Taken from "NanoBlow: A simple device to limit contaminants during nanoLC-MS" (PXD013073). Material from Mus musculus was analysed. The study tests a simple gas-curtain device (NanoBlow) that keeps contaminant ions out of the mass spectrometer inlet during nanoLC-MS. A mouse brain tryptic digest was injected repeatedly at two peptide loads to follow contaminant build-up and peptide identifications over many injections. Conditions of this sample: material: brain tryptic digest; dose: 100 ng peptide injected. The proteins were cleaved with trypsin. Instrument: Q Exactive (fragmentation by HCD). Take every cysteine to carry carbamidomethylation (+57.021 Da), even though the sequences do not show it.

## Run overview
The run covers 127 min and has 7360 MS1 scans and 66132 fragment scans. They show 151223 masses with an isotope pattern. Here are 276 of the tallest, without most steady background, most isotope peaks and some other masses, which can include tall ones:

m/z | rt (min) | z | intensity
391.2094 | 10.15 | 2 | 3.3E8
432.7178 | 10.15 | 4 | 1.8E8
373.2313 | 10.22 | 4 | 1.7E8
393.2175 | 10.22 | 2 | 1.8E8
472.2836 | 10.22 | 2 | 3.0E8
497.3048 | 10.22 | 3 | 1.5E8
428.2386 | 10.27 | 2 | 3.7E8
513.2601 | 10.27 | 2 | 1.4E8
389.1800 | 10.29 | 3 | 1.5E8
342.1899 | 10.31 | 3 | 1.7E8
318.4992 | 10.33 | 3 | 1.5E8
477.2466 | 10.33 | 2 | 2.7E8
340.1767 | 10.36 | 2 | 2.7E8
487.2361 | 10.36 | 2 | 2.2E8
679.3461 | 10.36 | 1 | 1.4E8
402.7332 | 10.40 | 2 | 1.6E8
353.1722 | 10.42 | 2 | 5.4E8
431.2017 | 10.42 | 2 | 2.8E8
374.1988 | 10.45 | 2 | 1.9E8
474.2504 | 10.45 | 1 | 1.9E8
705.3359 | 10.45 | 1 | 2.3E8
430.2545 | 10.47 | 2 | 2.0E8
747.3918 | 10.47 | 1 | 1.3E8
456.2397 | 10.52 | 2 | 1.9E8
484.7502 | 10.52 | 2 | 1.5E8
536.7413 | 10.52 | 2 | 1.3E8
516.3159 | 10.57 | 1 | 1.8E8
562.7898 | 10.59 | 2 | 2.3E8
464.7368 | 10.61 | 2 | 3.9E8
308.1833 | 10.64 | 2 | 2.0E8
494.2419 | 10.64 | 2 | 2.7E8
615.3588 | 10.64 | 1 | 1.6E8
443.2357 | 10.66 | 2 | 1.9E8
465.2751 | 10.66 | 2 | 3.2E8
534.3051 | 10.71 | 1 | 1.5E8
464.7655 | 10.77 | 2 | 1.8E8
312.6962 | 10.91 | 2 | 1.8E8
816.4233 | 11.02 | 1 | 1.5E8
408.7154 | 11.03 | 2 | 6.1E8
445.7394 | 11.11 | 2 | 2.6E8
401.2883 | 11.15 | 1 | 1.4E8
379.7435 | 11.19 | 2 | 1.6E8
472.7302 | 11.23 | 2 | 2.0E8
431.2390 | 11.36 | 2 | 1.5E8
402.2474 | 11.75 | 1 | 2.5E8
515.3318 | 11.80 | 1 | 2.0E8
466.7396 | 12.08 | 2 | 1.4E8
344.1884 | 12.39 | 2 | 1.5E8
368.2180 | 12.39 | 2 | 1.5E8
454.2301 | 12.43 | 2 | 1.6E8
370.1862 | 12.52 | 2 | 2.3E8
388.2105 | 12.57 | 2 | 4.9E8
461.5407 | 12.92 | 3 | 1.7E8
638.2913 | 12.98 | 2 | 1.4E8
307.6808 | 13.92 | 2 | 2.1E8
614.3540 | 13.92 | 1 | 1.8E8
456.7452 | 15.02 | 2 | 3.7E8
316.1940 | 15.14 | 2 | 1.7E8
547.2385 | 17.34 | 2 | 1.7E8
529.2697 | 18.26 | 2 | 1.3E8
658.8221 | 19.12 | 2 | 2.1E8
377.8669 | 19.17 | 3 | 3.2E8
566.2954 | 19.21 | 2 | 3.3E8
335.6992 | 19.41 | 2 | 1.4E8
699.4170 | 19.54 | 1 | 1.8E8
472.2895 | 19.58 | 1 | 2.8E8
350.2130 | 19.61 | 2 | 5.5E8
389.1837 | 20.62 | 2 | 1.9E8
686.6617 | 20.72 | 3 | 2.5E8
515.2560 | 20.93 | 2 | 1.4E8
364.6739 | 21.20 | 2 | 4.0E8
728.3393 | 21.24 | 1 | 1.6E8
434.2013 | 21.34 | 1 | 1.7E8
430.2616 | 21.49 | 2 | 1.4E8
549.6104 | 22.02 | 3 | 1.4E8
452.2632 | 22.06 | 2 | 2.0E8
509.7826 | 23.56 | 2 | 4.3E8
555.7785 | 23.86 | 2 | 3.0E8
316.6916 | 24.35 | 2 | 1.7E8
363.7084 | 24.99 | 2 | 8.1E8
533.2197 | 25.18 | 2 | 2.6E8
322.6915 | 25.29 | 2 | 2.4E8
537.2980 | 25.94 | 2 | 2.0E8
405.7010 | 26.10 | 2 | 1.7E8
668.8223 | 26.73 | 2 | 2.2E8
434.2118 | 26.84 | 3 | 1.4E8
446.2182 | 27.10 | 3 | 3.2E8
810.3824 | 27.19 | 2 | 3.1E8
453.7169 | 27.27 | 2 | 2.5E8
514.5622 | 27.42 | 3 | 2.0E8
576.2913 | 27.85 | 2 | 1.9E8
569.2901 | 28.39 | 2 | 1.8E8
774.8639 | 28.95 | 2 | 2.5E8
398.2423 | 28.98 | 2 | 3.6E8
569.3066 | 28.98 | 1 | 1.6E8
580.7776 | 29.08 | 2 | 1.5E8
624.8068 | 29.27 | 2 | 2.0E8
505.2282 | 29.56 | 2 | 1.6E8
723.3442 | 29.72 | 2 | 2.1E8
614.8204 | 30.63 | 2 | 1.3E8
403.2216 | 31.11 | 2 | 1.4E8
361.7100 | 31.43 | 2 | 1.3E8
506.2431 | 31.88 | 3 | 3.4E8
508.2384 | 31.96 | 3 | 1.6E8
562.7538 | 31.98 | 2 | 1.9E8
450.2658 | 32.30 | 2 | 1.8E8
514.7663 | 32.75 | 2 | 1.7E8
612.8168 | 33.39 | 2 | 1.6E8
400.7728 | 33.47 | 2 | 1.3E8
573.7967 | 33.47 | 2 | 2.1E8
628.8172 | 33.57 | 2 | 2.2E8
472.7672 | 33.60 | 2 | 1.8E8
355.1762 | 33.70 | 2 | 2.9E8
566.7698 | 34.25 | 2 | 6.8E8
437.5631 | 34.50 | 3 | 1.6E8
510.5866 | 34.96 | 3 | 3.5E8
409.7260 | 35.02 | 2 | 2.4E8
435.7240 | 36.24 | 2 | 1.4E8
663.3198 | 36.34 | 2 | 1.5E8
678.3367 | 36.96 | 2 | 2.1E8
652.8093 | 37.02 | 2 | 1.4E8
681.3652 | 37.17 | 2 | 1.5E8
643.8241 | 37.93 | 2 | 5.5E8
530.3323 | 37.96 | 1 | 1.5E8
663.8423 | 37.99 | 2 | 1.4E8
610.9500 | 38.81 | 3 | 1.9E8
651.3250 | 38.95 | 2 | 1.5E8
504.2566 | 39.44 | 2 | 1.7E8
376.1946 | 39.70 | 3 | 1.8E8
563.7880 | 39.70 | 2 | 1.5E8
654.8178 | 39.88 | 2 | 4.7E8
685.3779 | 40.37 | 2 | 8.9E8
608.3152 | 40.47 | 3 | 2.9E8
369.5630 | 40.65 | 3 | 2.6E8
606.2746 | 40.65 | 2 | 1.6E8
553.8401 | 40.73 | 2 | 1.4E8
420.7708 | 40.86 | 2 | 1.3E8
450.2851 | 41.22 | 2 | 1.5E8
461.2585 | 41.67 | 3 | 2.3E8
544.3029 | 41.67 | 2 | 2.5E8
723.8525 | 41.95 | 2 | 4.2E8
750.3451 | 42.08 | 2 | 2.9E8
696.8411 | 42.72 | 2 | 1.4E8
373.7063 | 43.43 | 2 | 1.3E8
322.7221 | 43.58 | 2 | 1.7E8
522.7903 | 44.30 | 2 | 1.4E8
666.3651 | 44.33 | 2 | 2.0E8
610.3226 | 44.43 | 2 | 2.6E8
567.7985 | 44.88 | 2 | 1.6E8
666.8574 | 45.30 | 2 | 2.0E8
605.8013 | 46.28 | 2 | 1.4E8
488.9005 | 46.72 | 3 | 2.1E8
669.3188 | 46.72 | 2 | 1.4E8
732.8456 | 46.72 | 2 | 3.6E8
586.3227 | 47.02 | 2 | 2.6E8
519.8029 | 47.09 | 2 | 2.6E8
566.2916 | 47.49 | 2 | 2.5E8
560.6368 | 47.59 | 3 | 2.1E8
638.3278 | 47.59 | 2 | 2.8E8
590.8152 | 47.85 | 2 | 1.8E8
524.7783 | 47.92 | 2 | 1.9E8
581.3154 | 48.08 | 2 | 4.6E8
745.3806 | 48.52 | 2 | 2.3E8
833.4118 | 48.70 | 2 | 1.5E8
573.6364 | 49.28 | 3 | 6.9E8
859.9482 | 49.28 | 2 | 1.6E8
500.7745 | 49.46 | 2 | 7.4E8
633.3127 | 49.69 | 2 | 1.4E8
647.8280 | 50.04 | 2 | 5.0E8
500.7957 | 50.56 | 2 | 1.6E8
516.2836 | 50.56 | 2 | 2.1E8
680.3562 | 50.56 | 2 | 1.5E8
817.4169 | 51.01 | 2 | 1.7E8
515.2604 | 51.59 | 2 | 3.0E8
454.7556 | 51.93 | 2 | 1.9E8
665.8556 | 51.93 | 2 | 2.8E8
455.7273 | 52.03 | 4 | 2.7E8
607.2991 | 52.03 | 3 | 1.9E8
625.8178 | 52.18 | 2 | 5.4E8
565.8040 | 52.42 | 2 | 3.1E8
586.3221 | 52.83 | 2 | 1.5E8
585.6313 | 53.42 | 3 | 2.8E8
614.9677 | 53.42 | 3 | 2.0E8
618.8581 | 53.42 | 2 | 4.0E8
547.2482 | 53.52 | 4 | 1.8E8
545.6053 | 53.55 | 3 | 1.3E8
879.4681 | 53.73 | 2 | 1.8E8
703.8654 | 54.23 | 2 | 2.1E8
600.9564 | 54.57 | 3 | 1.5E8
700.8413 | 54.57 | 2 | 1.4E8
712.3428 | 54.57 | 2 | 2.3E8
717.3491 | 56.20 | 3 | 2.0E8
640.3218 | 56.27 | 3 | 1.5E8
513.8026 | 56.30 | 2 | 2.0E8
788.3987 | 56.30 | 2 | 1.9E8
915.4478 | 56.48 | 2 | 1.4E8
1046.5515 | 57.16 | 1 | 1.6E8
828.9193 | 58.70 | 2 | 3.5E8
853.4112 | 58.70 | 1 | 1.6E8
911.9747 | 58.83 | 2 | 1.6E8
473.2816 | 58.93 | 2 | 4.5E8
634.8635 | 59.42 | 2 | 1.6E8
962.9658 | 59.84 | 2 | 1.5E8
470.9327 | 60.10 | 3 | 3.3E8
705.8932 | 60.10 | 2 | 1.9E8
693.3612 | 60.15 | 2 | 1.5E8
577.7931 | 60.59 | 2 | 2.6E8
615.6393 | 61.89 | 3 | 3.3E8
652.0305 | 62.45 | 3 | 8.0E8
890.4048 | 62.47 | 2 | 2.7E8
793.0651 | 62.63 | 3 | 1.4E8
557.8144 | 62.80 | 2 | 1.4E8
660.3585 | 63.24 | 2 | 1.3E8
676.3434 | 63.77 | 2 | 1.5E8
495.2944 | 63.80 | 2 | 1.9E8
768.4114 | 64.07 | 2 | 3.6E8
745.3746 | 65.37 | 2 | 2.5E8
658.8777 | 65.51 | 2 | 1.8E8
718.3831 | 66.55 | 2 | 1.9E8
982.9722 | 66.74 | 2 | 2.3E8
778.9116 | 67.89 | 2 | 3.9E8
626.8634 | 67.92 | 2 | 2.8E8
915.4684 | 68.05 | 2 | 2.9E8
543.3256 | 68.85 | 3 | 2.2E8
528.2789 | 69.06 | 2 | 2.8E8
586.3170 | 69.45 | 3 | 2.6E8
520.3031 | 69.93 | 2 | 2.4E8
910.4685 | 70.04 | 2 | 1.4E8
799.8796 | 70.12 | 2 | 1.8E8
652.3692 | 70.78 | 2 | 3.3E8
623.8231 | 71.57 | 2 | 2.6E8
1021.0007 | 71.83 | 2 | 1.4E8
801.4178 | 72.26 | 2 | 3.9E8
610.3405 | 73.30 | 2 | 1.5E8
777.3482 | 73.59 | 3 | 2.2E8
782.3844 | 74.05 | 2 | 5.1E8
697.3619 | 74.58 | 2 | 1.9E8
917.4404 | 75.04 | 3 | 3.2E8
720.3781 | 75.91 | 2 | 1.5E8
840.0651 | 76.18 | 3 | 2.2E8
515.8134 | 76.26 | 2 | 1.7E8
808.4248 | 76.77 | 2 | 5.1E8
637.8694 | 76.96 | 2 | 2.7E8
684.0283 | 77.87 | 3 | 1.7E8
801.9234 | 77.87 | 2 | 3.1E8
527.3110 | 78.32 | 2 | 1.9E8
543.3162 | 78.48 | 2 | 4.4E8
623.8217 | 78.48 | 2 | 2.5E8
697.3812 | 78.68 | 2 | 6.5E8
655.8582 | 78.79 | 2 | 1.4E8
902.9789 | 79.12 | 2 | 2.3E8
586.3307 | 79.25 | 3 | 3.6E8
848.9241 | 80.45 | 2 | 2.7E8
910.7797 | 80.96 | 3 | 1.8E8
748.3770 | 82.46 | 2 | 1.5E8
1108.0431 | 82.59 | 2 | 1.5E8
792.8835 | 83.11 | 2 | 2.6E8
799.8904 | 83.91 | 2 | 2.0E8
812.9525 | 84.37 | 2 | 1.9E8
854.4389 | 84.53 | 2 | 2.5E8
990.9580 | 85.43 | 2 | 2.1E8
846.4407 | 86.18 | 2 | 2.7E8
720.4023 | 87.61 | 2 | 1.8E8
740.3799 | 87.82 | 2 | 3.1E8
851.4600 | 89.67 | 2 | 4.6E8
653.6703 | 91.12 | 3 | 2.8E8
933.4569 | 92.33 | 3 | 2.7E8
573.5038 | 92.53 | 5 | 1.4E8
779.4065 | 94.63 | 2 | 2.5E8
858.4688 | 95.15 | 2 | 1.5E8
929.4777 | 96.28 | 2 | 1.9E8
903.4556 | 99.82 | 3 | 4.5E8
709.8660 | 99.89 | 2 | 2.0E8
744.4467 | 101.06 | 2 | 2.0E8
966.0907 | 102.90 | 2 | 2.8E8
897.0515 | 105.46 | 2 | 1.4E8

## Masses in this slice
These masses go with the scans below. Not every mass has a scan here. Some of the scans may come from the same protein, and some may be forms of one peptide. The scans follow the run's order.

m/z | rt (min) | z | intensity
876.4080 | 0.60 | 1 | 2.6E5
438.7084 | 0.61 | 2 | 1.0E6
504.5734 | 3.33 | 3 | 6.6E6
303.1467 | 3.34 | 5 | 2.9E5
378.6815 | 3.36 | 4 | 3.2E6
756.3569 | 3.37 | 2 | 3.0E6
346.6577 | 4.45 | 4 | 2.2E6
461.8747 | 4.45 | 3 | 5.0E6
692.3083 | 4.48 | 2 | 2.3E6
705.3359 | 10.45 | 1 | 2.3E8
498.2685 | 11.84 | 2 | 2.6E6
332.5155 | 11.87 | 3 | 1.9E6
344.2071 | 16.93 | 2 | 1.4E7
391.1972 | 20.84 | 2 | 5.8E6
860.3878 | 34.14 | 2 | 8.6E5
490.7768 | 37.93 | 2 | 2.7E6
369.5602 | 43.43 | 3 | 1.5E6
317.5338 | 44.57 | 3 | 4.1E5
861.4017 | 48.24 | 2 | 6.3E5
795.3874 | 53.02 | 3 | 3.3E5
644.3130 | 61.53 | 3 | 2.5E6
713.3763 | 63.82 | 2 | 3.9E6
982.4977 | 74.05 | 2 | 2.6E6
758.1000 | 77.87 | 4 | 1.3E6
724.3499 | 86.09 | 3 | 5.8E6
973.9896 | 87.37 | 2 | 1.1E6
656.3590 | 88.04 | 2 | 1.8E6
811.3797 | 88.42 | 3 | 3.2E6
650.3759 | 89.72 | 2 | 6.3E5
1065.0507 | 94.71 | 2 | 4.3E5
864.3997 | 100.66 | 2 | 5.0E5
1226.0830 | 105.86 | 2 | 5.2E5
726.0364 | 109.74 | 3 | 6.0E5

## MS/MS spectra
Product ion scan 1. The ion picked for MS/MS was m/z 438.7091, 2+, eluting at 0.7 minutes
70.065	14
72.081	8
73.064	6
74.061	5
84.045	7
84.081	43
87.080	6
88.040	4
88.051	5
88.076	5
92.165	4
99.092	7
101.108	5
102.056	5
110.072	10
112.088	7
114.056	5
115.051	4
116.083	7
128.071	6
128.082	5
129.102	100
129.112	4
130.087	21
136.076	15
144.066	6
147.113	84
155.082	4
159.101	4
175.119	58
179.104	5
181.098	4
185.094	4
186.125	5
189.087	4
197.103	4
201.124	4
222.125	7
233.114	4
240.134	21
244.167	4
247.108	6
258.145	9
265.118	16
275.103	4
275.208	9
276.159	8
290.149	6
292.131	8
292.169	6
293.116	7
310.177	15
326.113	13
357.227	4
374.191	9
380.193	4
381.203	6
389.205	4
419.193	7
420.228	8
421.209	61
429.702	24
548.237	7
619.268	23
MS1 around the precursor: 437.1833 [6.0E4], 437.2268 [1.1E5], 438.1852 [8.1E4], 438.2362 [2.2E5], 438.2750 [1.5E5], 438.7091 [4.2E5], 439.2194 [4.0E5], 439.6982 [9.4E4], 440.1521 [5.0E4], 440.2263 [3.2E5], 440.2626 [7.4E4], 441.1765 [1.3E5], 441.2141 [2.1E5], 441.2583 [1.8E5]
Fragment assignments: 175.12 (y(1) +R), 290.15 (y(2) +D), 419.19 (y(3) +E), 548.24 (y(4) +E), 619.27 (y(5) +A), 374.19 (y(6)++ +K), 258.15 (b(2) +EK), 240.13 (b(2)-H2O), 102.06 (a(1)), 429.70 (prec-H2O++), 84.05 (imm E-H2O), 84.08 (imm K-NH3), 88.04 (imm D), 101.11 (imm K), 112.09 (imm R-NH3)
Top hit: EKAEEDR (0.99)

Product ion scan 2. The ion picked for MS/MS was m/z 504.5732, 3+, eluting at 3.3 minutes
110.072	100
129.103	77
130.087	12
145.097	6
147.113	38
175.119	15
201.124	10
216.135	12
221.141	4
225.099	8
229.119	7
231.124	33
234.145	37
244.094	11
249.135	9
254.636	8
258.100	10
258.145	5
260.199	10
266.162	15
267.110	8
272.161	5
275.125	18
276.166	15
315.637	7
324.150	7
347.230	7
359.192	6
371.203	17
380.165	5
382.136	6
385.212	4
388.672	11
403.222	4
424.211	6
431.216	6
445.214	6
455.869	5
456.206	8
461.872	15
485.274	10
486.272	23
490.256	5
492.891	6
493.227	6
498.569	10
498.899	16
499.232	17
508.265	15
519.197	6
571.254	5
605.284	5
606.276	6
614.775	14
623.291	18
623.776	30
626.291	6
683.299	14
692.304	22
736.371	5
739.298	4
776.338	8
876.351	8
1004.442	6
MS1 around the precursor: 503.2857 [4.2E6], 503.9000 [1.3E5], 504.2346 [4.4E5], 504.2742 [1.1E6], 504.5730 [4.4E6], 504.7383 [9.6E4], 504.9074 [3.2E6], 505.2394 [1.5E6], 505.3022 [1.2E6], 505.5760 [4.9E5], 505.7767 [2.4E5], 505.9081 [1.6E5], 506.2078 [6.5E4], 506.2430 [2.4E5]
Fragment assignments: 147.11 (y(1) +K), 234.15 (y(2) +S), 371.20 (y(3) +H), 508.27 (y(4) +H), 254.64 (y(4)++), 623.29 (y(5) +D), 736.37 (y(6) +I), 623.78 (y(10)++), 692.30 (y(11)++ +H), 461.87 (y(11)+++), 266.16 (b(2) +KH), 403.22 (b(3) +H), 324.15 (b(5)++ +ED), 776.34 (b(6) +E), 388.67 (b(6)++), 445.21 (b(7)++ +I), 1004.44 (b(8) +D), 571.25 (b(9)++ +H), 683.30 (b(11)++ +HS), 129.10 (y(1)-H2O), 130.09 (y(1)-NH3), 216.14 (y(2)-H2O), 490.26 (y(4)-H2O), 605.28 (y(5)-H2O), 424.21 (y(7)-H2O++), 614.78 (y(10)-H2O++), 249.14 (b(2)-NH3), 385.21 (b(3)-H2O), 315.64 (b(5)-NH3++), 498.57 (prec-H2O+++), 498.90 (prec-NH3+++), 201.12 (internal-ID-CO), 225.10 (internal-HS), 229.12 (internal-ID), 267.11 (internal-HE), 275.13 (internal-HH), 382.14 (internal-HED), 519.20 (internal-HHED), 110.07 (imm H), 499.23 (prec-NH3+++ isotope)
Top hit: KHHEDEIDHHSK (0.99)

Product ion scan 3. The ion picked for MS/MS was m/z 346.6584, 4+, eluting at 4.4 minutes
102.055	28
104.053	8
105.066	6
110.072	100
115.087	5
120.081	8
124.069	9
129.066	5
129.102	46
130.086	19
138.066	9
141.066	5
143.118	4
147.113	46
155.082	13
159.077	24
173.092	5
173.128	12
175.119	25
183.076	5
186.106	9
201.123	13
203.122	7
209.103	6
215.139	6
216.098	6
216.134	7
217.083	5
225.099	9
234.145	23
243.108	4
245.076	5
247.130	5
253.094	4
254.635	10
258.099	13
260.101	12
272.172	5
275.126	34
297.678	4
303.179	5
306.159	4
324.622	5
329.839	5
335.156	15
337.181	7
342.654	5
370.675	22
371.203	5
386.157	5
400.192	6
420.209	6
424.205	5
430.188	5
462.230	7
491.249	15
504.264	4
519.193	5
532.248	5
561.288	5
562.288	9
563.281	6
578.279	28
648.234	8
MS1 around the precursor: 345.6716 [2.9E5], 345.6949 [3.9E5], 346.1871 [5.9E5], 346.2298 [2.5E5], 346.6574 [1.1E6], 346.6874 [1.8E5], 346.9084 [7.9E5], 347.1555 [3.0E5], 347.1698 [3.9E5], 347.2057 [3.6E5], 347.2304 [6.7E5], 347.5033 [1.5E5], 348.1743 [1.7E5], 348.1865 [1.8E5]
Compared with scan 2, this peptide measures about 128.09 Da lighter. Shared peaks include scan 2's y(1), y(2), y(3) and y(4)++. Shifted by that mass, divided by the ion's charge: that scan's b(3) to 275.13 (b(2) here), b(5)++ to 260.10 (b(4)++ here), b(6) to 648.23 (b(5) here), b(6)++ to 324.62 (b(5)++ here).
Fragment assignments: 147.11 (y(1) +K), 234.15 (y(2) +S), 371.20 (y(3) +H), 186.11 (y(3)++), 254.64 (y(4)++ +H), 275.13 (b(2) +HH), 138.07 (b(2)++), 519.19 (b(4) +ED), 260.10 (b(4)++), 648.23 (b(5) +E), 324.62 (b(5)++), 129.10 (y(1)-H2O), 130.09 (y(1)-NH3), 216.13 (y(2)-H2O), 424.21 (y(7)-H2O++), 386.16 (b(3)-H2O), 247.13 (a(2)), 217.08 (internal-ED-CO), 225.10 (internal-HS), 245.08 (internal-ED), 253.09 (internal-DH), 102.06 (imm E), 110.07 (imm H)
Top hit: HHEDEIDHHSK (0.99)

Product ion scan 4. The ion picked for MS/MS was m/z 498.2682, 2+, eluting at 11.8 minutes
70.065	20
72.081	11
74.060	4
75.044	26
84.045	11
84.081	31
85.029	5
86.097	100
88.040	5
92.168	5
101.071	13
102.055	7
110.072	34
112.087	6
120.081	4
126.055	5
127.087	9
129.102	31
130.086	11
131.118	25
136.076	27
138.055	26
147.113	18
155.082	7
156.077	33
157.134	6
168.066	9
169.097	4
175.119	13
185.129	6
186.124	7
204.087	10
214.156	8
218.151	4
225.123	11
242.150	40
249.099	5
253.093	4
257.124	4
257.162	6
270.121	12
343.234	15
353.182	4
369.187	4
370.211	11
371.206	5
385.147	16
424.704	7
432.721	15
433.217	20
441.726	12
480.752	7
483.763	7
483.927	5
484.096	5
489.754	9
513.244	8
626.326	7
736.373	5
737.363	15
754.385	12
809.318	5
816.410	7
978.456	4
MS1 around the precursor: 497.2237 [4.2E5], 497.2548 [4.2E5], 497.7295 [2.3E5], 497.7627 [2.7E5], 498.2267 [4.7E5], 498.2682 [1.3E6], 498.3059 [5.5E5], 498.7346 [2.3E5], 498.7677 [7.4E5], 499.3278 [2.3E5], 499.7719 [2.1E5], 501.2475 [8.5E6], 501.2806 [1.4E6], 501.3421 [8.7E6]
Fragment assignments: 156.08 (y(1) +H), 270.12 (y(2) +N), 385.15 (y(3) +N[+0.9840]), 513.24 (y(4) +K), 257.12 (y(4)++), 626.33 (y(5) +L), 754.39 (y(6) +Q), 441.73 (y(7)++ +Q), 242.15 (b(2) +IQ), 370.21 (b(3) +Q), 253.09 (y(2)-NH3), 737.36 (y(6)-NH3), 369.19 (y(6)-NH3++), 433.22 (y(7)-NH3++), 225.12 (b(2)-NH3), 353.18 (b(3)-NH3), 214.16 (a(2)), 489.75 (prec-NH3++), 84.05 (imm Q-NH3), 84.08 (imm K-NH3), 86.10 (imm L/I), 101.07 (imm Q), 110.07 (imm H)
Top hit: IQQLKN[+0.9840]NH (0.95)

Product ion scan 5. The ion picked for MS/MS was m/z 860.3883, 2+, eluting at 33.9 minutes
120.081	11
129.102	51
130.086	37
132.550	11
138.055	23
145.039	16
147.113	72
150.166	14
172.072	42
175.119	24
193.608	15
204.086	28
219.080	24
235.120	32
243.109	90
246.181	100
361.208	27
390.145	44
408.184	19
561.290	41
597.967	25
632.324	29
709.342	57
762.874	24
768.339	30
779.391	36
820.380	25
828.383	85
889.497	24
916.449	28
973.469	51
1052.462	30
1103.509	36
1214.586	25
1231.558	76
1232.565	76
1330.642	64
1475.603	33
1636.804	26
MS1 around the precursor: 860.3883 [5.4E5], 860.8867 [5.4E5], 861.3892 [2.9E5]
Fragment assignments: 147.11 (y(1) +K), 246.18 (y(2) +V), 361.21 (y(3) +D), 561.29 (y(5) +AE), 632.32 (y(6) +A), 779.39 (y(7) +F), 916.45 (y(8) +H), 973.47 (y(9) +G), 1231.56 (y(11) +EE), 1330.64 (y(12) +V), 172.07 (b(2) +GN), 243.11 (b(3) +A), 390.15 (b(4) +M[+15.9949]), 129.10 (y(1)-H2O), 130.09 (y(1)-NH3), 828.38 (prec-CH4SO++), 219.08 (internal-AM[+15.9949]), 120.08 (imm F), 1232.57 (y(11) isotope)
Top hit: GNAM[+15.9949]VEEGHFAAEDVK (0.99)

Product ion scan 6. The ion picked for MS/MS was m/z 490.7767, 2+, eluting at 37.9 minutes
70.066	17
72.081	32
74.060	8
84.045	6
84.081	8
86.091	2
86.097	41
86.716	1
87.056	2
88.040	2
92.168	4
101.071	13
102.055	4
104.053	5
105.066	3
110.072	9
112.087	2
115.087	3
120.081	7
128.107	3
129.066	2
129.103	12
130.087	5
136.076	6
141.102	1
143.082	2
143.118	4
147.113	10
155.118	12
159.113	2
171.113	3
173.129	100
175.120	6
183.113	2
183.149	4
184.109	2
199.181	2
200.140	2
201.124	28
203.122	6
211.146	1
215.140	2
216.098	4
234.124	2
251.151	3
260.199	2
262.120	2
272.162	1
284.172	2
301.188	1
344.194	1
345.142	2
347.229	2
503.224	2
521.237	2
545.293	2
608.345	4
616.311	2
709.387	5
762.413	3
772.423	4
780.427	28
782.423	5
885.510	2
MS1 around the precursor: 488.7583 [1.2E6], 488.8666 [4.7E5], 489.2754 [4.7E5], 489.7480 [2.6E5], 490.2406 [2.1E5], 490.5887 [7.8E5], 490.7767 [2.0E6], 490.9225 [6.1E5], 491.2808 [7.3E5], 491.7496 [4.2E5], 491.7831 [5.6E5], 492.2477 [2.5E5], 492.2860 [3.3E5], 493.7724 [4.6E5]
Fragment assignments: 147.11 (y(1) +K), 260.20 (y(2) +I), 347.23 (y(3) +S), 608.35 (y(5) +FN), 709.39 (y(6) +T), 780.43 (y(7) +A), 201.12 (b(2) +TV), 272.16 (b(3) +A), 129.10 (y(1)-H2O), 130.09 (y(1)-NH3), 762.41 (y(7)-H2O), 183.11 (b(2)-H2O), 616.31 (b(6)-H2O), 74.06 (a(1)), 173.13 (a(2)), 143.12 (internal-VA-CO), 171.11 (internal-VA), 234.12 (internal-FN-CO), 262.12 (internal-FN), 72.08 (imm V), 84.08 (imm K-NH3), 86.10 (imm L/I), 87.06 (imm N), 120.08 (imm F)
Top hit: TVATFNSIK (0.99)

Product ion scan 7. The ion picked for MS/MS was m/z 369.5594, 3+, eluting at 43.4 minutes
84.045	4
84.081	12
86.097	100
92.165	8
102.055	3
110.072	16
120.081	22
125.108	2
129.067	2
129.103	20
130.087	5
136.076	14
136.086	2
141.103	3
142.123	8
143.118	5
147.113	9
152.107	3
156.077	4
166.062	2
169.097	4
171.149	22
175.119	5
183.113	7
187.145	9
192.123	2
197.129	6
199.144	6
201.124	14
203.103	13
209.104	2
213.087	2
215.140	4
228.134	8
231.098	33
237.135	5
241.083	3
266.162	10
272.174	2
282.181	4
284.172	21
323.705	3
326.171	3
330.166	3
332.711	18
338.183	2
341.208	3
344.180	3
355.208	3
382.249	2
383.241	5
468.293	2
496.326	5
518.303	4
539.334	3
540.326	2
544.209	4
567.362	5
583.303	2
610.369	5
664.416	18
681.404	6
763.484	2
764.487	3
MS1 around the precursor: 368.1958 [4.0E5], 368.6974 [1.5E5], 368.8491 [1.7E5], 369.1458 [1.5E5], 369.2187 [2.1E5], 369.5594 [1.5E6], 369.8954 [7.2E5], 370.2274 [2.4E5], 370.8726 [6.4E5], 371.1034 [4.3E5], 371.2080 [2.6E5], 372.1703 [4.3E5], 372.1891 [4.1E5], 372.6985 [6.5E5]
Fragment assignments: 147.11 (y(1) +K), 284.17 (y(2) +H), 383.24 (y(3) +V), 192.12 (y(3)++), 496.33 (y(4) +L), 567.36 (y(5) +A), 664.42 (y(6) +P), 332.71 (y(6)++), 763.48 (y(7) +V), 382.25 (y(7)++), 215.14 (b(2) +LT), 344.18 (b(3) +E), 129.10 (y(1)-H2O), 130.09 (y(1)-NH3), 266.16 (y(2)-H2O), 197.13 (b(2)-H2O), 326.17 (b(3)-H2O), 187.15 (a(2)), 141.10 (internal-PA-CO), 169.10 (internal-PA), 203.10 (internal-TE-CO), 213.09 (internal-TE-H2O), 231.10 (internal-TE), 237.14 (internal-VH), 282.18 (internal-PAL), 330.17 (internal-TEV), 84.05 (imm E-H2O), 84.08 (imm K-NH3), 86.10 (imm L/I), 102.06 (imm E), 110.07 (imm H)
Top hit: LTEVPALVHK (0.99)

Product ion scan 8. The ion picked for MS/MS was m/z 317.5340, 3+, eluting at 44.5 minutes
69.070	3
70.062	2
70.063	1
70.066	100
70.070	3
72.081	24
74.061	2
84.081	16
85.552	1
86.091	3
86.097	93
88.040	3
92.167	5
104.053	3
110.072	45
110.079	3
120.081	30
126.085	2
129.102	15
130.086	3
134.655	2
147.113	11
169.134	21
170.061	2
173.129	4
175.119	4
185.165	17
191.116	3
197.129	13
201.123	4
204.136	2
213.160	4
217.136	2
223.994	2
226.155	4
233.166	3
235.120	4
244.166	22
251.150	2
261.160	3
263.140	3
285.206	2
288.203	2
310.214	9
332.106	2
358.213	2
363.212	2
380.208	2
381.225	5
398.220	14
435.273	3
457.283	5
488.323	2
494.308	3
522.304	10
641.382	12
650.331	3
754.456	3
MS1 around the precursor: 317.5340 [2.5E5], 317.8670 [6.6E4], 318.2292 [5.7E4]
Fragment assignments: 147.11 (y(1) +K), 74.06 (y(1)++), 244.17 (y(2) +P), 381.23 (y(3) +H), 191.12 (y(3)++), 494.31 (y(4) +L), 641.38 (y(5) +F), 754.46 (y(6) +I), 197.13 (b(2) +PV), 310.21 (b(3) +I), 457.28 (b(4) +F), 129.10 (y(1)-H2O), 130.09 (y(1)-NH3), 226.16 (y(2)-H2O), 363.21 (y(3)-H2O), 169.13 (a(2)), 185.17 (internal-VI-CO), 213.16 (internal-VI), 233.17 (internal-IF-CO), 235.12 (internal-HP), 251.15 (internal-LH), 261.16 (internal-IF), 398.22 (internal-FLH), 70.07 (imm P), 72.08 (imm V), 84.08 (imm K-NH3), 86.10 (imm L/I), 110.07 (imm H), 120.08 (imm F)
Top hit: PVIFLHPK (0.99)

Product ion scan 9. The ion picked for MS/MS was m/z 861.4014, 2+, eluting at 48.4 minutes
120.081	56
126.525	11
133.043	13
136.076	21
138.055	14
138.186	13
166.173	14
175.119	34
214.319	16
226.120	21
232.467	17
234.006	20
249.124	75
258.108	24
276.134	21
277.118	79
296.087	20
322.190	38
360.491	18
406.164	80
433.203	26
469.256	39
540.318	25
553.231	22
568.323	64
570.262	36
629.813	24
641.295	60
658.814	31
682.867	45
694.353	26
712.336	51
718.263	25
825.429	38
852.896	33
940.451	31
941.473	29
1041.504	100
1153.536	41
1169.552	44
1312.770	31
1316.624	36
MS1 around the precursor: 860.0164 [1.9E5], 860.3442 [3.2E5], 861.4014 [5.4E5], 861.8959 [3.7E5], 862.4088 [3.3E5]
Fragment assignments: 175.12 (y(1) +R), 433.20 (y(3) +EE), 570.26 (y(4) +H), 641.30 (y(5) +A), 712.34 (y(6) +A), 825.43 (y(7) +L), 940.45 (y(8) +D), 1041.50 (y(9) +T), 1169.55 (y(10) +Q), 1316.62 (y(11) +F), 658.81 (y(11)++), 277.12 (b(2) +FE), 406.16 (b(3) +E), 553.23 (b(4) +F), 249.12 (a(2)), 276.13 (internal-FQ), 120.08 (imm F)
Top hit: FEEFQTDLAAHEER (0.99)

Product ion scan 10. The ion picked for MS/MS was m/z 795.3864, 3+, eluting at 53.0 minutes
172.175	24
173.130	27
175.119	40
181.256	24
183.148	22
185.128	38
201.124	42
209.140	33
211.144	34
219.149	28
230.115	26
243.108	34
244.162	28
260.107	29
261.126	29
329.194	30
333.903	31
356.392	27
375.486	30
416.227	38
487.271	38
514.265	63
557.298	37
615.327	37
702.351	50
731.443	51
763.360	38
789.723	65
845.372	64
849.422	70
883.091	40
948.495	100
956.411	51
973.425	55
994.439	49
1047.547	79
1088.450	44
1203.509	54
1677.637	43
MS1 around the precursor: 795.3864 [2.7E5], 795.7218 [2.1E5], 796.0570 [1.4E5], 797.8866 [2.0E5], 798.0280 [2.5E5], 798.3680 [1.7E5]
Fragment assignments: 175.12 (y(1) +R), 329.19 (y(3) +GP), 615.33 (y(6) +TAN), 845.37 (y(8) +DD), 973.43 (y(9) +Q), 1088.45 (y(10) +D), 1203.51 (y(11) +D), 185.13 (b(2) +AL), 514.27 (b(5) +SNQ), 956.41 (y(9)-NH3), 244.16 (a(3)), 243.11 (internal-ANG)
Top hit: ALSNQPIVTVSADDQDDTANGPR (0.90)

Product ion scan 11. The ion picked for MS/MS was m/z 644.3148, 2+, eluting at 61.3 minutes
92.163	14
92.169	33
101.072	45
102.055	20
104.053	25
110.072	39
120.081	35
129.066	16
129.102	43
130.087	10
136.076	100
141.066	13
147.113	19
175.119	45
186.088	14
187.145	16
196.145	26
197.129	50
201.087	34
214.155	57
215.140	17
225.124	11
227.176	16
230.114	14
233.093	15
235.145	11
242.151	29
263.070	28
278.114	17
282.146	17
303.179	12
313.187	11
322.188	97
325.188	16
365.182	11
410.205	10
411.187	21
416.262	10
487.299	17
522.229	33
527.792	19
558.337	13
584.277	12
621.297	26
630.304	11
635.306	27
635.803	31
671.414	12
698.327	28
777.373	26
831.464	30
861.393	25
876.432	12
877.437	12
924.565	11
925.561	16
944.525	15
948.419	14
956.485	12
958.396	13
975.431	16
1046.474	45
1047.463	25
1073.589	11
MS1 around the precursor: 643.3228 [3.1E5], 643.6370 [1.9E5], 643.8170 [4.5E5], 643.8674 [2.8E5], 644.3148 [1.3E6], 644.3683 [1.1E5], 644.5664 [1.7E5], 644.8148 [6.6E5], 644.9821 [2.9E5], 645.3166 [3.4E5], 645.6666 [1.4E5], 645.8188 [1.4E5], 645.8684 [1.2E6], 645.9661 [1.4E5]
Fragment assignments: 175.12 (y(1) +R), 322.19 (y(2) +F), 584.28 (y(4) +FD), 698.33 (y(5) +N), 861.39 (y(6) +Y), 975.43 (y(7) +N), 1046.47 (y(8) +A), 242.15 (b(2) +QL), 313.19 (b(3) +A), 958.40 (y(7)-NH3), 225.12 (b(2)-NH3), 410.21 (b(4)-NH3), 948.42 (b(8)-H2O), 101.07 (a(1)), 214.16 (a(2)), 635.31 (prec-H2O++), 635.80 (prec-NH3++), 186.09 (internal-AN), 278.11 (internal-NY), 120.08 (imm F), 136.08 (imm Y)
Top hit: QLANYNFDFR (0.99)

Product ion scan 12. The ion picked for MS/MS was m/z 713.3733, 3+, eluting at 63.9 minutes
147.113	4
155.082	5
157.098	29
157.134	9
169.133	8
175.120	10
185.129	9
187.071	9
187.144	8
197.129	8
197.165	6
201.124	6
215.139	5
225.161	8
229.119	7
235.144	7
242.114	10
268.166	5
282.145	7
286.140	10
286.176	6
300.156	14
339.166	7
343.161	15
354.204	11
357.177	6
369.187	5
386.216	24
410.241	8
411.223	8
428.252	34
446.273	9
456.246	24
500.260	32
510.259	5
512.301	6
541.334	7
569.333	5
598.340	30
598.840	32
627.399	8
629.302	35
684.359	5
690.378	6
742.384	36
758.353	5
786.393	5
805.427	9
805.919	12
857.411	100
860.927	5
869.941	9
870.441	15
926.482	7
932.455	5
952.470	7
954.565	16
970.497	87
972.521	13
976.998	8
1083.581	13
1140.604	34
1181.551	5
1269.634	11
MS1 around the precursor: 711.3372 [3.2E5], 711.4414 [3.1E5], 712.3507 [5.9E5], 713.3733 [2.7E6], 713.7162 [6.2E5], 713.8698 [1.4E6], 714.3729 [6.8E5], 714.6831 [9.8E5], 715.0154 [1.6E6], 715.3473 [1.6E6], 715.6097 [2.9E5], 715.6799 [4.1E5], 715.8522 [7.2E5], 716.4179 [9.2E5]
Fragment assignments: 175.12 (y(1) +R), 446.27 (y(4) +GLT), 690.38 (y(13)++), 805.43 (y(15)++ +TE), 869.94 (y(16)++ +E), 926.48 (y(17)++ +L), 977.00 (y(18)++ +T), 185.13 (b(2) +LA), 286.18 (b(3) +T), 860.93 (y(16)-H2O++), 268.17 (b(3)-H2O), 157.13 (a(2)), 870.44 (y(16)++ isotope)
Top hit: LATLETEAAQHQAVIDGLTR at M+1 (0.70)

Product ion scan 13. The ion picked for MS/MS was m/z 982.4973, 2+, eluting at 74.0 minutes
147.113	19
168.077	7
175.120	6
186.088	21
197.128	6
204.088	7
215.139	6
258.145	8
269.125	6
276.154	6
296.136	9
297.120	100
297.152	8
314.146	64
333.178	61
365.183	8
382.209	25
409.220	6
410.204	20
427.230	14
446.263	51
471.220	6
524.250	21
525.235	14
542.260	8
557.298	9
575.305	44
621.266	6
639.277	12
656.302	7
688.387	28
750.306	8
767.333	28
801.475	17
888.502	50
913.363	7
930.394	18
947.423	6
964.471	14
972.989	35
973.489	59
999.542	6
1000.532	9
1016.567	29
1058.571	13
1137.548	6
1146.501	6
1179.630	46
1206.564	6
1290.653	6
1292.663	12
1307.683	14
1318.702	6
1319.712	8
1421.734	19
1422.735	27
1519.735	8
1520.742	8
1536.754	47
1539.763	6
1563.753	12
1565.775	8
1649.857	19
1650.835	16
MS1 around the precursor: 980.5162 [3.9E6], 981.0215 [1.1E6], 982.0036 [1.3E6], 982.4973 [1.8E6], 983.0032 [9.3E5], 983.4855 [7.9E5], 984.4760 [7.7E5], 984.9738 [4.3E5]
Fragment assignments: 147.11 (y(1) +K), 276.15 (y(2) +E), 333.18 (y(3) +G), 446.26 (y(4) +L), 575.31 (y(5) +E), 688.39 (y(6) +L), 801.48 (y(7) +L), 888.50 (y(8) +S), 1016.57 (y(9) +Q), 1179.63 (y(10) +Y), 1307.68 (y(11) +Q), 1421.73 (y(12) +N), 1536.75 (y(13) +D), 1649.86 (y(14) +I), 186.09 (b(2) +QG), 314.15 (b(3) +Q), 427.23 (b(4) +I), 542.26 (b(5) +D), 656.30 (b(6) +N), 947.42 (b(8) +QY), 258.15 (y(2)-H2O), 557.30 (y(5)-H2O), 999.54 (y(9)-NH3), 1290.65 (y(11)-NH3), 1519.74 (y(13)-NH3), 168.08 (b(2)-H2O), 296.14 (b(3)-H2O), 297.12 (b(3)-NH3), 409.22 (b(4)-H2O), 410.20 (b(4)-NH3), 524.25 (b(5)-H2O), 525.24 (b(5)-NH3), 639.28 (b(6)-NH3), 767.33 (b(7)-NH3), 930.39 (b(8)-NH3), 972.99 (prec-H2O++), 973.49 (prec-NH3++), 471.22 (internal-QIDN), 1422.74 (y(12) isotope), 1520.74 (y(13)-NH3 isotope)
Top hit: QGQIDNQYQSLLELGEK at M+1 (0.90)

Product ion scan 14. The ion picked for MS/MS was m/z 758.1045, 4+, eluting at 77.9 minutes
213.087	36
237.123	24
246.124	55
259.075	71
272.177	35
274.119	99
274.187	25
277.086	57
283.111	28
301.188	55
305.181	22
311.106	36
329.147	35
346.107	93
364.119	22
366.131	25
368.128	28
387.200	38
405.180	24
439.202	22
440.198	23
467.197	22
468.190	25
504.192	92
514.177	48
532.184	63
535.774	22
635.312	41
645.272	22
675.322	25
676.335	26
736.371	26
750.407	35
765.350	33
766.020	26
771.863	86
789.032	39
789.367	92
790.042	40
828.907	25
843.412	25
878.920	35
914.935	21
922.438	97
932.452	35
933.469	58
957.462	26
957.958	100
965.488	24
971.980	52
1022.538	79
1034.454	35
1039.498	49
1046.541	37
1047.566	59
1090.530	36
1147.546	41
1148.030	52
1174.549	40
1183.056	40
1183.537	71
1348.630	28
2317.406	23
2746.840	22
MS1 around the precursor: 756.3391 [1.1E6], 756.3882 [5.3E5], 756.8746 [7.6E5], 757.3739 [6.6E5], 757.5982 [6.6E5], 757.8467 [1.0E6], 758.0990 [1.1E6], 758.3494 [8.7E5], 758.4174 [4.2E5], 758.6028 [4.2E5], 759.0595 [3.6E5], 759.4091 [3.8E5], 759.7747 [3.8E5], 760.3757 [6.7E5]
Fragment assignments: 305.18 (y(3) +TGK), 635.31 (y(6) +ACV), 843.41 (y(8) +AH), 957.46 (y(9) +N), 535.77 (y(10)++ +I), 1348.63 (y(12) +YD), 771.86 (y(14)++ +GH), 878.92 (y(16)++ +TI), 922.44 (y(17)++ +S), 957.96 (y(18)++ +A), 1039.50 (y(19)++ +Y), 1147.55 (y(21)++ +DT), 765.35 (y(21)+++), 1183.06 (y(22)++ +A), 789.03 (y(22)+++), 277.09 (b(2) +EM[+15.9949]), 364.12 (b(3) +S), 1174.55 (y(22)-NH3++), 213.09 (b(2)-CH4SO), 259.08 (b(2)-H2O), 346.11 (b(3)-H2O), 532.18 (b(4)-H2O), 645.27 (b(5)-H2O), 387.20 (internal-SWI), 789.37 (y(22)+++ isotope)
Top hit: EM[+15.9949]SWIADTYASTIGHYDINAHACVTGK at M+2 (0.90)

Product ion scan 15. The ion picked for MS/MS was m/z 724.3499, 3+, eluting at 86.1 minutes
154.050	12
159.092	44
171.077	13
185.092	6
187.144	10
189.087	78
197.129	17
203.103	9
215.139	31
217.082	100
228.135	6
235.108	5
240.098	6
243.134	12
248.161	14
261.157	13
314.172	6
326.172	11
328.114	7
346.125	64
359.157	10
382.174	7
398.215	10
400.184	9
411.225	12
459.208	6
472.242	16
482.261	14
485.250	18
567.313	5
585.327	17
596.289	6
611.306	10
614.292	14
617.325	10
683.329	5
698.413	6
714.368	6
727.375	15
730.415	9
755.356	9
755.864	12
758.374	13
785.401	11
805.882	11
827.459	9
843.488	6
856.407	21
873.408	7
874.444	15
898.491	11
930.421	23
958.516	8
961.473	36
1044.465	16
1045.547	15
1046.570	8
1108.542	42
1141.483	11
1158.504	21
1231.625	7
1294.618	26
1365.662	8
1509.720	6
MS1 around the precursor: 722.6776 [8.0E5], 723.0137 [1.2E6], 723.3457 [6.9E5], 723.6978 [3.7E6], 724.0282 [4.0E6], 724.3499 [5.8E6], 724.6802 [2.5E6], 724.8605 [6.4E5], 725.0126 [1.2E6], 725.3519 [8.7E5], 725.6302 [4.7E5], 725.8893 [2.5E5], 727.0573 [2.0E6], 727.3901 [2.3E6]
Fragment assignments: -
Top hit: unknown
Seems to contain ions of: ITEQLIEAINNGDFEAYTK, 3+, precursor 723.70. Ions: 215.14 (b(2)), 248.16 (y(2)), 411.23 (y(3)), 472.24 (b(4)), 482.26 (y(4)), 585.33 (b(5)), 611.31 (y(5)), 698.41 (b(6)), 758.37 (y(6)), 898.49 (b(8)), 930.42 (y(8)), 1044.47 (y(9)), 1158.50 (y(10))

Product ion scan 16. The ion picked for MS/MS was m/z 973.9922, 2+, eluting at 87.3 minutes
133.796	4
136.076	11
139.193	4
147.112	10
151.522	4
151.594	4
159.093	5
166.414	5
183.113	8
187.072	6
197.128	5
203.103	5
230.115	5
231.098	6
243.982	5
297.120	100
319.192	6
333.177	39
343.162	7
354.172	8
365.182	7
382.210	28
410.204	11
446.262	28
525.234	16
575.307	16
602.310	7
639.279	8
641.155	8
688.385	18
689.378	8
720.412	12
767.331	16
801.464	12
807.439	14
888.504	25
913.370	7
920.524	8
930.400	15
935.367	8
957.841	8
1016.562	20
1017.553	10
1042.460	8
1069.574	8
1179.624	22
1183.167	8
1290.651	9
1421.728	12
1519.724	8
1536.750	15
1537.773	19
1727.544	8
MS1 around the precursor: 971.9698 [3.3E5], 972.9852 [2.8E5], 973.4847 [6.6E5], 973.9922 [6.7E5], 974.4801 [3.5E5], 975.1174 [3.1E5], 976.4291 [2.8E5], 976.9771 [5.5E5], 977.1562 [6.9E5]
Fragment assignments: 147.11 (y(1) +K), 333.18 (y(3) +GE), 446.26 (y(4) +L), 575.31 (y(5) +E), 688.39 (y(6) +L), 801.46 (y(7) +L), 888.50 (y(8) +S), 1016.56 (y(9) +Q), 1179.62 (y(10) +Y), 297.12 (b(3) +[-17.0265]-QGQ), 410.20 (b(4) +I), 525.23 (b(5) +D), 1290.65 (y(11)-NH3), 1519.72 (y(13)-H2O), 913.37 (b(8)-H2O), 382.21 (a(4)), 187.07 (internal-GE), 136.08 (imm Y)
Top hit: [-17.0265]-QGQIDDQYQSLLELGEK (0.90)

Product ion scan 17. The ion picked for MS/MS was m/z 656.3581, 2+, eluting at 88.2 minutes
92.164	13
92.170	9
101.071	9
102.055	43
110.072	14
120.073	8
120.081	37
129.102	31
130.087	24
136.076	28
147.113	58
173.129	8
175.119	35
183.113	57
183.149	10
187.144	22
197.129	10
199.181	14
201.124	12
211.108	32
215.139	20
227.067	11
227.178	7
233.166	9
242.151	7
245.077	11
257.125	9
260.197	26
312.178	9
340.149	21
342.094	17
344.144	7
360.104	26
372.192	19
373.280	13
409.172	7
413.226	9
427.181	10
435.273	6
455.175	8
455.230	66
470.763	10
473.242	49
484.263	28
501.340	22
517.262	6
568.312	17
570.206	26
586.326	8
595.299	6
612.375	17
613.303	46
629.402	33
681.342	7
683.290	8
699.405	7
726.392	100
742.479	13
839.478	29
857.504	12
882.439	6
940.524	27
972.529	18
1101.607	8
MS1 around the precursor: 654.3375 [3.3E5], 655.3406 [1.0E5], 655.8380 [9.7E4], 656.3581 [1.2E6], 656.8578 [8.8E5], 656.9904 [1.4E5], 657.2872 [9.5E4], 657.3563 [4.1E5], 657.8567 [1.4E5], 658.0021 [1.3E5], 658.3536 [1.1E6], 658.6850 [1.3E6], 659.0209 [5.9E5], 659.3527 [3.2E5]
Fragment assignments: 175.12 (y(1) +R), 312.18 (y(2) +H), 413.23 (y(3) +T), 484.26 (y(4) +A), 613.30 (y(5) +E), 726.39 (y(6) +L), 839.48 (y(7) +I), 940.52 (y(8) +T), 470.76 (y(8)++), 372.19 (b(3) +Q[-17.0265]FI), 473.24 (b(4) +T), 586.33 (b(5) +I), 699.41 (b(6) +L), 595.30 (y(5)-H2O), 455.23 (b(4)-H2O), 568.31 (b(5)-H2O), 102.06 (imm E), 110.07 (imm H), 120.08 (imm F)
Top hit: Q[-17.0265]FITILEATHR (0.70)

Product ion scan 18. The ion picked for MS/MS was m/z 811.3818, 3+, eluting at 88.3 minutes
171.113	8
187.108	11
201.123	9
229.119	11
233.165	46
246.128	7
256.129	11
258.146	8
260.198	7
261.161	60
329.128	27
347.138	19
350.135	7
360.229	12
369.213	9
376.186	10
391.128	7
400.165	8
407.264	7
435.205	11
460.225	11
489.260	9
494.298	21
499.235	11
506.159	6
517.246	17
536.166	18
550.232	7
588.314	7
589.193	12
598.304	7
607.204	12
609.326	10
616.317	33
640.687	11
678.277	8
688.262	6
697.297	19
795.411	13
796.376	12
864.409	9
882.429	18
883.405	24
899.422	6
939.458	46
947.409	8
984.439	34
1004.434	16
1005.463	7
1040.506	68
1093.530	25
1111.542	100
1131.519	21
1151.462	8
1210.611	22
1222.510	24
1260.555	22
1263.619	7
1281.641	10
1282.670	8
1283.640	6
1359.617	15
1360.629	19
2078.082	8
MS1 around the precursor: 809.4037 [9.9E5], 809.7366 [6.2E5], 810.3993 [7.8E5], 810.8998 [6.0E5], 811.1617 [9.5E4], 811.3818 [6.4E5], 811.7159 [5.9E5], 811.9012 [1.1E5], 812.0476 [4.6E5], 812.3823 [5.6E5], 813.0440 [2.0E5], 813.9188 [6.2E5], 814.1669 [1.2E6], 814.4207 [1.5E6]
Fragment assignments: 260.20 (y(2) +LK), 407.26 (y(3) +F), 494.30 (y(4) +S), 609.33 (y(5) +D), 795.41 (y(6) +W), 882.43 (y(7) +S), 939.46 (y(8) +G), 1040.51 (y(9) +T), 1111.54 (y(10) +A), 1210.61 (y(11) +V), 1281.64 (y(12) +A), 187.11 (b(2) +VS), 347.14 (b(3) +C), 460.23 (b(4) +L), 517.25 (b(5) +G), 616.32 (b(6) +V), 947.41 (b(9) +TDD), 1004.43 (b(10) +G), 1151.46 (b(11) +M[+15.9949]), 1222.51 (b(12) +A), 1093.53 (y(10)-H2O), 1263.62 (y(12)-H2O), 329.13 (b(3)-H2O), 499.24 (b(5)-H2O), 598.30 (b(6)-H2O), 588.31 (a(6)), 171.11 (internal-LG), 201.12 (internal-VT), 233.17 (internal-FL-CO), 258.15 (internal-GVT), 261.16 (internal-FL), 350.14 (internal-DSF), 391.13 (internal-DGM[+15.9949]A)
Top hit: VSCLGVTDDGM[+15.9949]AVATGSWDSFLK (0.99)

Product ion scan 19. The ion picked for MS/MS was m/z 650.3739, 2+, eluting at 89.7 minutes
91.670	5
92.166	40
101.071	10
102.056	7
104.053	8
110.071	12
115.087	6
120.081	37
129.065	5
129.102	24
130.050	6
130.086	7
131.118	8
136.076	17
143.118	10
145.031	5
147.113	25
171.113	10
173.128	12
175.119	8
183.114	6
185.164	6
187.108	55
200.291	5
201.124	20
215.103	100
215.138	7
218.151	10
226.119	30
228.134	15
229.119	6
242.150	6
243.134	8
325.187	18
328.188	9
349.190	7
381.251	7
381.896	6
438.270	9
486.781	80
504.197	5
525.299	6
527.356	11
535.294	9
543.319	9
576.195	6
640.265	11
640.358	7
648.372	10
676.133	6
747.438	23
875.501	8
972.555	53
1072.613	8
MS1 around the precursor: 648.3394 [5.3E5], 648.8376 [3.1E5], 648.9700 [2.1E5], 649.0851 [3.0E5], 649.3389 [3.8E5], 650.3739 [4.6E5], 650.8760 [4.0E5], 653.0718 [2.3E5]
Fragment assignments: 147.11 (y(1) +K), 218.15 (y(2) +A), 349.19 (y(3) +M), 535.29 (y(5) +SV), 648.37 (y(6) +L), 747.44 (y(7) +V), 875.50 (y(8) +Q), 972.56 (y(9) +P), 486.78 (y(9)++), 543.32 (y(10)++ +L), 215.10 (b(2) +DV), 328.19 (b(3) +L), 129.10 (y(1)-H2O), 130.09 (y(1)-NH3), 201.12 (y(2)-NH3), 187.11 (a(2)), 226.12 (internal-PQ), 228.13 (internal-QV), 325.19 (internal-PQV), 438.27 (internal-VLPQ), 101.07 (imm Q), 104.05 (imm M)
Top hit: DVLPQVLSVMAK (0.99)

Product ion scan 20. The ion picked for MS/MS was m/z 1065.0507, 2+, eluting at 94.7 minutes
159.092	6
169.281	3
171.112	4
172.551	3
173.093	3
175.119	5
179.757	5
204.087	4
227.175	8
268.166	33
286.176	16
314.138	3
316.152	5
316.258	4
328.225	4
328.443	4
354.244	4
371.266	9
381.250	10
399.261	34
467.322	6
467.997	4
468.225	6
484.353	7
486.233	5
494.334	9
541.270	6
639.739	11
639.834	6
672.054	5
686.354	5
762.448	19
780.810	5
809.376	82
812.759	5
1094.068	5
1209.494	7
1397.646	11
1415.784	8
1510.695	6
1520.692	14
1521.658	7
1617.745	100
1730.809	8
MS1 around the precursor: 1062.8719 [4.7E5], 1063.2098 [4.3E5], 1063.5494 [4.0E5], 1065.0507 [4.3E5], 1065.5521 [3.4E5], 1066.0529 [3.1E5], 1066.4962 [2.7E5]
Fragment assignments: 175.12 (y(1) +R), 1520.69 (y(14)), 1617.75 (y(15) +P), 809.38 (y(15)++), 173.09 (b(2) +AT), 286.18 (b(3) +L), 399.26 (b(4) +L), 268.17 (b(3)-H2O), 381.25 (b(4)-H2O), 494.33 (b(5)-H2O), 371.27 (a(4)), 227.18 (internal-LL), 328.23 (internal-TLL)
Top hit: ATLLLPPTLMAASSEDDIDR (0.90)

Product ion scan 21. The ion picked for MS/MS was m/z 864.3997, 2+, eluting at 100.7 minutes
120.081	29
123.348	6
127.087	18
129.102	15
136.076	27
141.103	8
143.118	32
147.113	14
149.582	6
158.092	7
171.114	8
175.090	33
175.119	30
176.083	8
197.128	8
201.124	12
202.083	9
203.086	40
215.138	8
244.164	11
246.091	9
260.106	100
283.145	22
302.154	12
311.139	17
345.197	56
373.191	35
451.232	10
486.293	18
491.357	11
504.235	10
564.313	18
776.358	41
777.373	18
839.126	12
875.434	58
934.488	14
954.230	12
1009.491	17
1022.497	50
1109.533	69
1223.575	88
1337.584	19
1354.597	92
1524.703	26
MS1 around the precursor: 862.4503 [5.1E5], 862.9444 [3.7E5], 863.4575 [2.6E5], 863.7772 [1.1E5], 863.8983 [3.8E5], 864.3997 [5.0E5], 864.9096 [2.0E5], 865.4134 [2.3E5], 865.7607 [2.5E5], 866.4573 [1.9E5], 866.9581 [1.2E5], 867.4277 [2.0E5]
Fragment assignments: -
Top hit: unknown

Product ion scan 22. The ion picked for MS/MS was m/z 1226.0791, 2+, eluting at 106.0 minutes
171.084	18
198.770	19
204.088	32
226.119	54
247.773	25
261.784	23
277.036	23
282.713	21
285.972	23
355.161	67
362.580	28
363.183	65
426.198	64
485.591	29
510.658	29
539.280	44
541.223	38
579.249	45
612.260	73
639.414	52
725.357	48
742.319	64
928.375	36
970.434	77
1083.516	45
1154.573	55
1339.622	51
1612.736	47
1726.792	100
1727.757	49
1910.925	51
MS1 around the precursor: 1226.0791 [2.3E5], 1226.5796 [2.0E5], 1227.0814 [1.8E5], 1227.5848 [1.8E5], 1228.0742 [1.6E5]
Fragment assignments: 363.18 (y(3) +MGR), 579.25 (y(5) +TD), 742.32 (y(6) +Y), 970.43 (y(8) +DI), 1083.52 (y(9) +I), 1154.57 (y(10) +A), 1339.62 (y(12) +NA), 1612.74 (y(14) +CL), 1726.79 (y(15) +N), 1910.93 (y(17) +AI), 541.22 (b(5)), 612.26 (b(6) +A), 725.36 (b(7) +I), 226.12 (internal-PQ), 355.16 (internal-PQE), 426.20 (internal-PQEA), 539.28 (internal-PQEAI)
Top hit: ADPQEAINCLNAAIDIYTDMGR (0.99)

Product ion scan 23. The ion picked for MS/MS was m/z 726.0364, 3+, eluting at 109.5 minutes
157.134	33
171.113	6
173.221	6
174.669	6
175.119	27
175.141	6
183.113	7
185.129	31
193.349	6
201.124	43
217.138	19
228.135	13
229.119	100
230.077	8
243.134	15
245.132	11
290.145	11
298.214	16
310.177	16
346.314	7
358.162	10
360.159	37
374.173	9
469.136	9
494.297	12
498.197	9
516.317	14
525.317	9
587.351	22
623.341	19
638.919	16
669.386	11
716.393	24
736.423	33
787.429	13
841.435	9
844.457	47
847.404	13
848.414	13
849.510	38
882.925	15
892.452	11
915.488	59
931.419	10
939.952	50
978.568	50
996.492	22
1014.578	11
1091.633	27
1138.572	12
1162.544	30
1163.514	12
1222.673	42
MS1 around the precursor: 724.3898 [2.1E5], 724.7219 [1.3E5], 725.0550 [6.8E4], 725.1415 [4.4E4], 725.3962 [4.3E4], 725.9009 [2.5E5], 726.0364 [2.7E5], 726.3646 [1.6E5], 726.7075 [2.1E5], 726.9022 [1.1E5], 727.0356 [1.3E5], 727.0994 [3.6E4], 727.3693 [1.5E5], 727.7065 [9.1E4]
Fragment assignments: 175.12 (y(1) +R), 290.15 (y(2) +D), 516.32 (y(4) +LL), 587.35 (y(5) +A), 716.39 (y(6) +E), 787.43 (y(7) +A), 844.46 (y(8) +G), 915.49 (y(9) +A), 1014.58 (y(10) +V), 847.40 (y(16)++), 882.93 (y(17)++ +A), 939.95 (y(18)++ +N), 996.49 (y(19)++ +I), 185.13 (b(2) +AL), 298.21 (b(3) +I), 1162.54 (b(11)), 931.42 (y(18)-NH3++), 157.13 (a(2)), 171.11 (internal-VA), 201.12 (internal-LD-CO), 228.14 (internal-IN), 229.12 (internal-LD), 230.08 (internal-ND), 243.13 (internal-EL)
Top hit: ALINADELANDVAGAEALLDR, carrying a sodium ion in place of a proton (+21.982 Da) at an undetermined site (0.90)

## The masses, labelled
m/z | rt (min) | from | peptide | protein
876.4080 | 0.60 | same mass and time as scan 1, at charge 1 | EKAEEDR | Atp5if1
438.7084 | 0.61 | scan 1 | EKAEEDR | Atp5if1
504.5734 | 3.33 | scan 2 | KHHEDEIDHHSK | Atp5if1
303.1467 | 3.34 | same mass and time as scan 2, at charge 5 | KHHEDEIDHHSK | Atp5if1
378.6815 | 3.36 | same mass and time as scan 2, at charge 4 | KHHEDEIDHHSK | Atp5if1
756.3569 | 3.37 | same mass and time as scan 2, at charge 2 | KHHEDEIDHHSK | Atp5if1
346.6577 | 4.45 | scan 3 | HHEDEIDHHSK | Atp5if1
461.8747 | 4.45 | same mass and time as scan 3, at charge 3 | HHEDEIDHHSK | Atp5if1
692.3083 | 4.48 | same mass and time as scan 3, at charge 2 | HHEDEIDHHSK | Atp5if1
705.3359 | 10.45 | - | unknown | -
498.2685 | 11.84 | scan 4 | IQQLKN[+0.9840]NH | Atp5if1
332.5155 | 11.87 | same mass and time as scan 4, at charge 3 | IQQLKN[+0.9840]NH | Atp5if1
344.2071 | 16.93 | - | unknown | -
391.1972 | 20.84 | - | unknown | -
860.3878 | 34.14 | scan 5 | GNAM[+15.9949]VEEGHFAAEDVK | Sptan1
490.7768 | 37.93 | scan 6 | TVATFNSIK | Sptan1
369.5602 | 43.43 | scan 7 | LTEVPALVHK | Pzp
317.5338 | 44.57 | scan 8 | PVIFLHPK | Mcee
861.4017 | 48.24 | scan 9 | FEEFQTDLAAHEER | Sptan1
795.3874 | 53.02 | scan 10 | ALSNQPIVTVSADDQDDTANGPR | Cdh11
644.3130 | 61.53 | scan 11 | QLANYNFDFR | Abhd16a
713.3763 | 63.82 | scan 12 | LATLETEAAQHQAVIDGLTR at M+1 (uncertain) | Ppp1r21, if the peptide is right
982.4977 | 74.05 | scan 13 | QGQIDNQYQSLLELGEK at M+1 | a variant or close relative of Sptan1
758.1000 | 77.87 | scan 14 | EM[+15.9949]SWIADTYASTIGHYDINAHACVTGK at M+2 | Glud1
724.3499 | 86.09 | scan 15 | unknown | -
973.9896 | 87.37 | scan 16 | [-17.0265]-QGQIDDQYQSLLELGEK | a variant or close relative of Sptan1
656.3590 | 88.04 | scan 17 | Q[-17.0265]FITILEATHR (uncertain) | Abhd16a, if the peptide is right
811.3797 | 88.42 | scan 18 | VSCLGVTDDGM[+15.9949]AVATGSWDSFLK | Gnb1 (or a close relative)
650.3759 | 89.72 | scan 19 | DVLPQVLSVMAK | Pnma8b
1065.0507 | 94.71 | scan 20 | ATLLLPPTLMAASSEDDIDR | Phactr1
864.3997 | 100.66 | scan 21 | unknown | -
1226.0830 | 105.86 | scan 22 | ADPQEAINCLNAAIDIYTDMGR | Napb
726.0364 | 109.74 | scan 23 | ALINADELANDVAGAEALLDR with a sodium ion in place of a proton (+21.982 Da); the site is not settled | Sptan1

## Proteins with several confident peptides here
- Scans 1, 2, 3 and 4: 4 peptides of ATPase inhibitor, mitochondrial (Atp5if1, O35143). These scans cover residues 51-57, 72-83 and 99-106 of its 106 residues.
- Scans 5, 6, 9, 13, 16 and 23: 6 peptides of Spectrin alpha chain, non-erythrocytic 1 (Sptan1, P16546) or of its close relatives.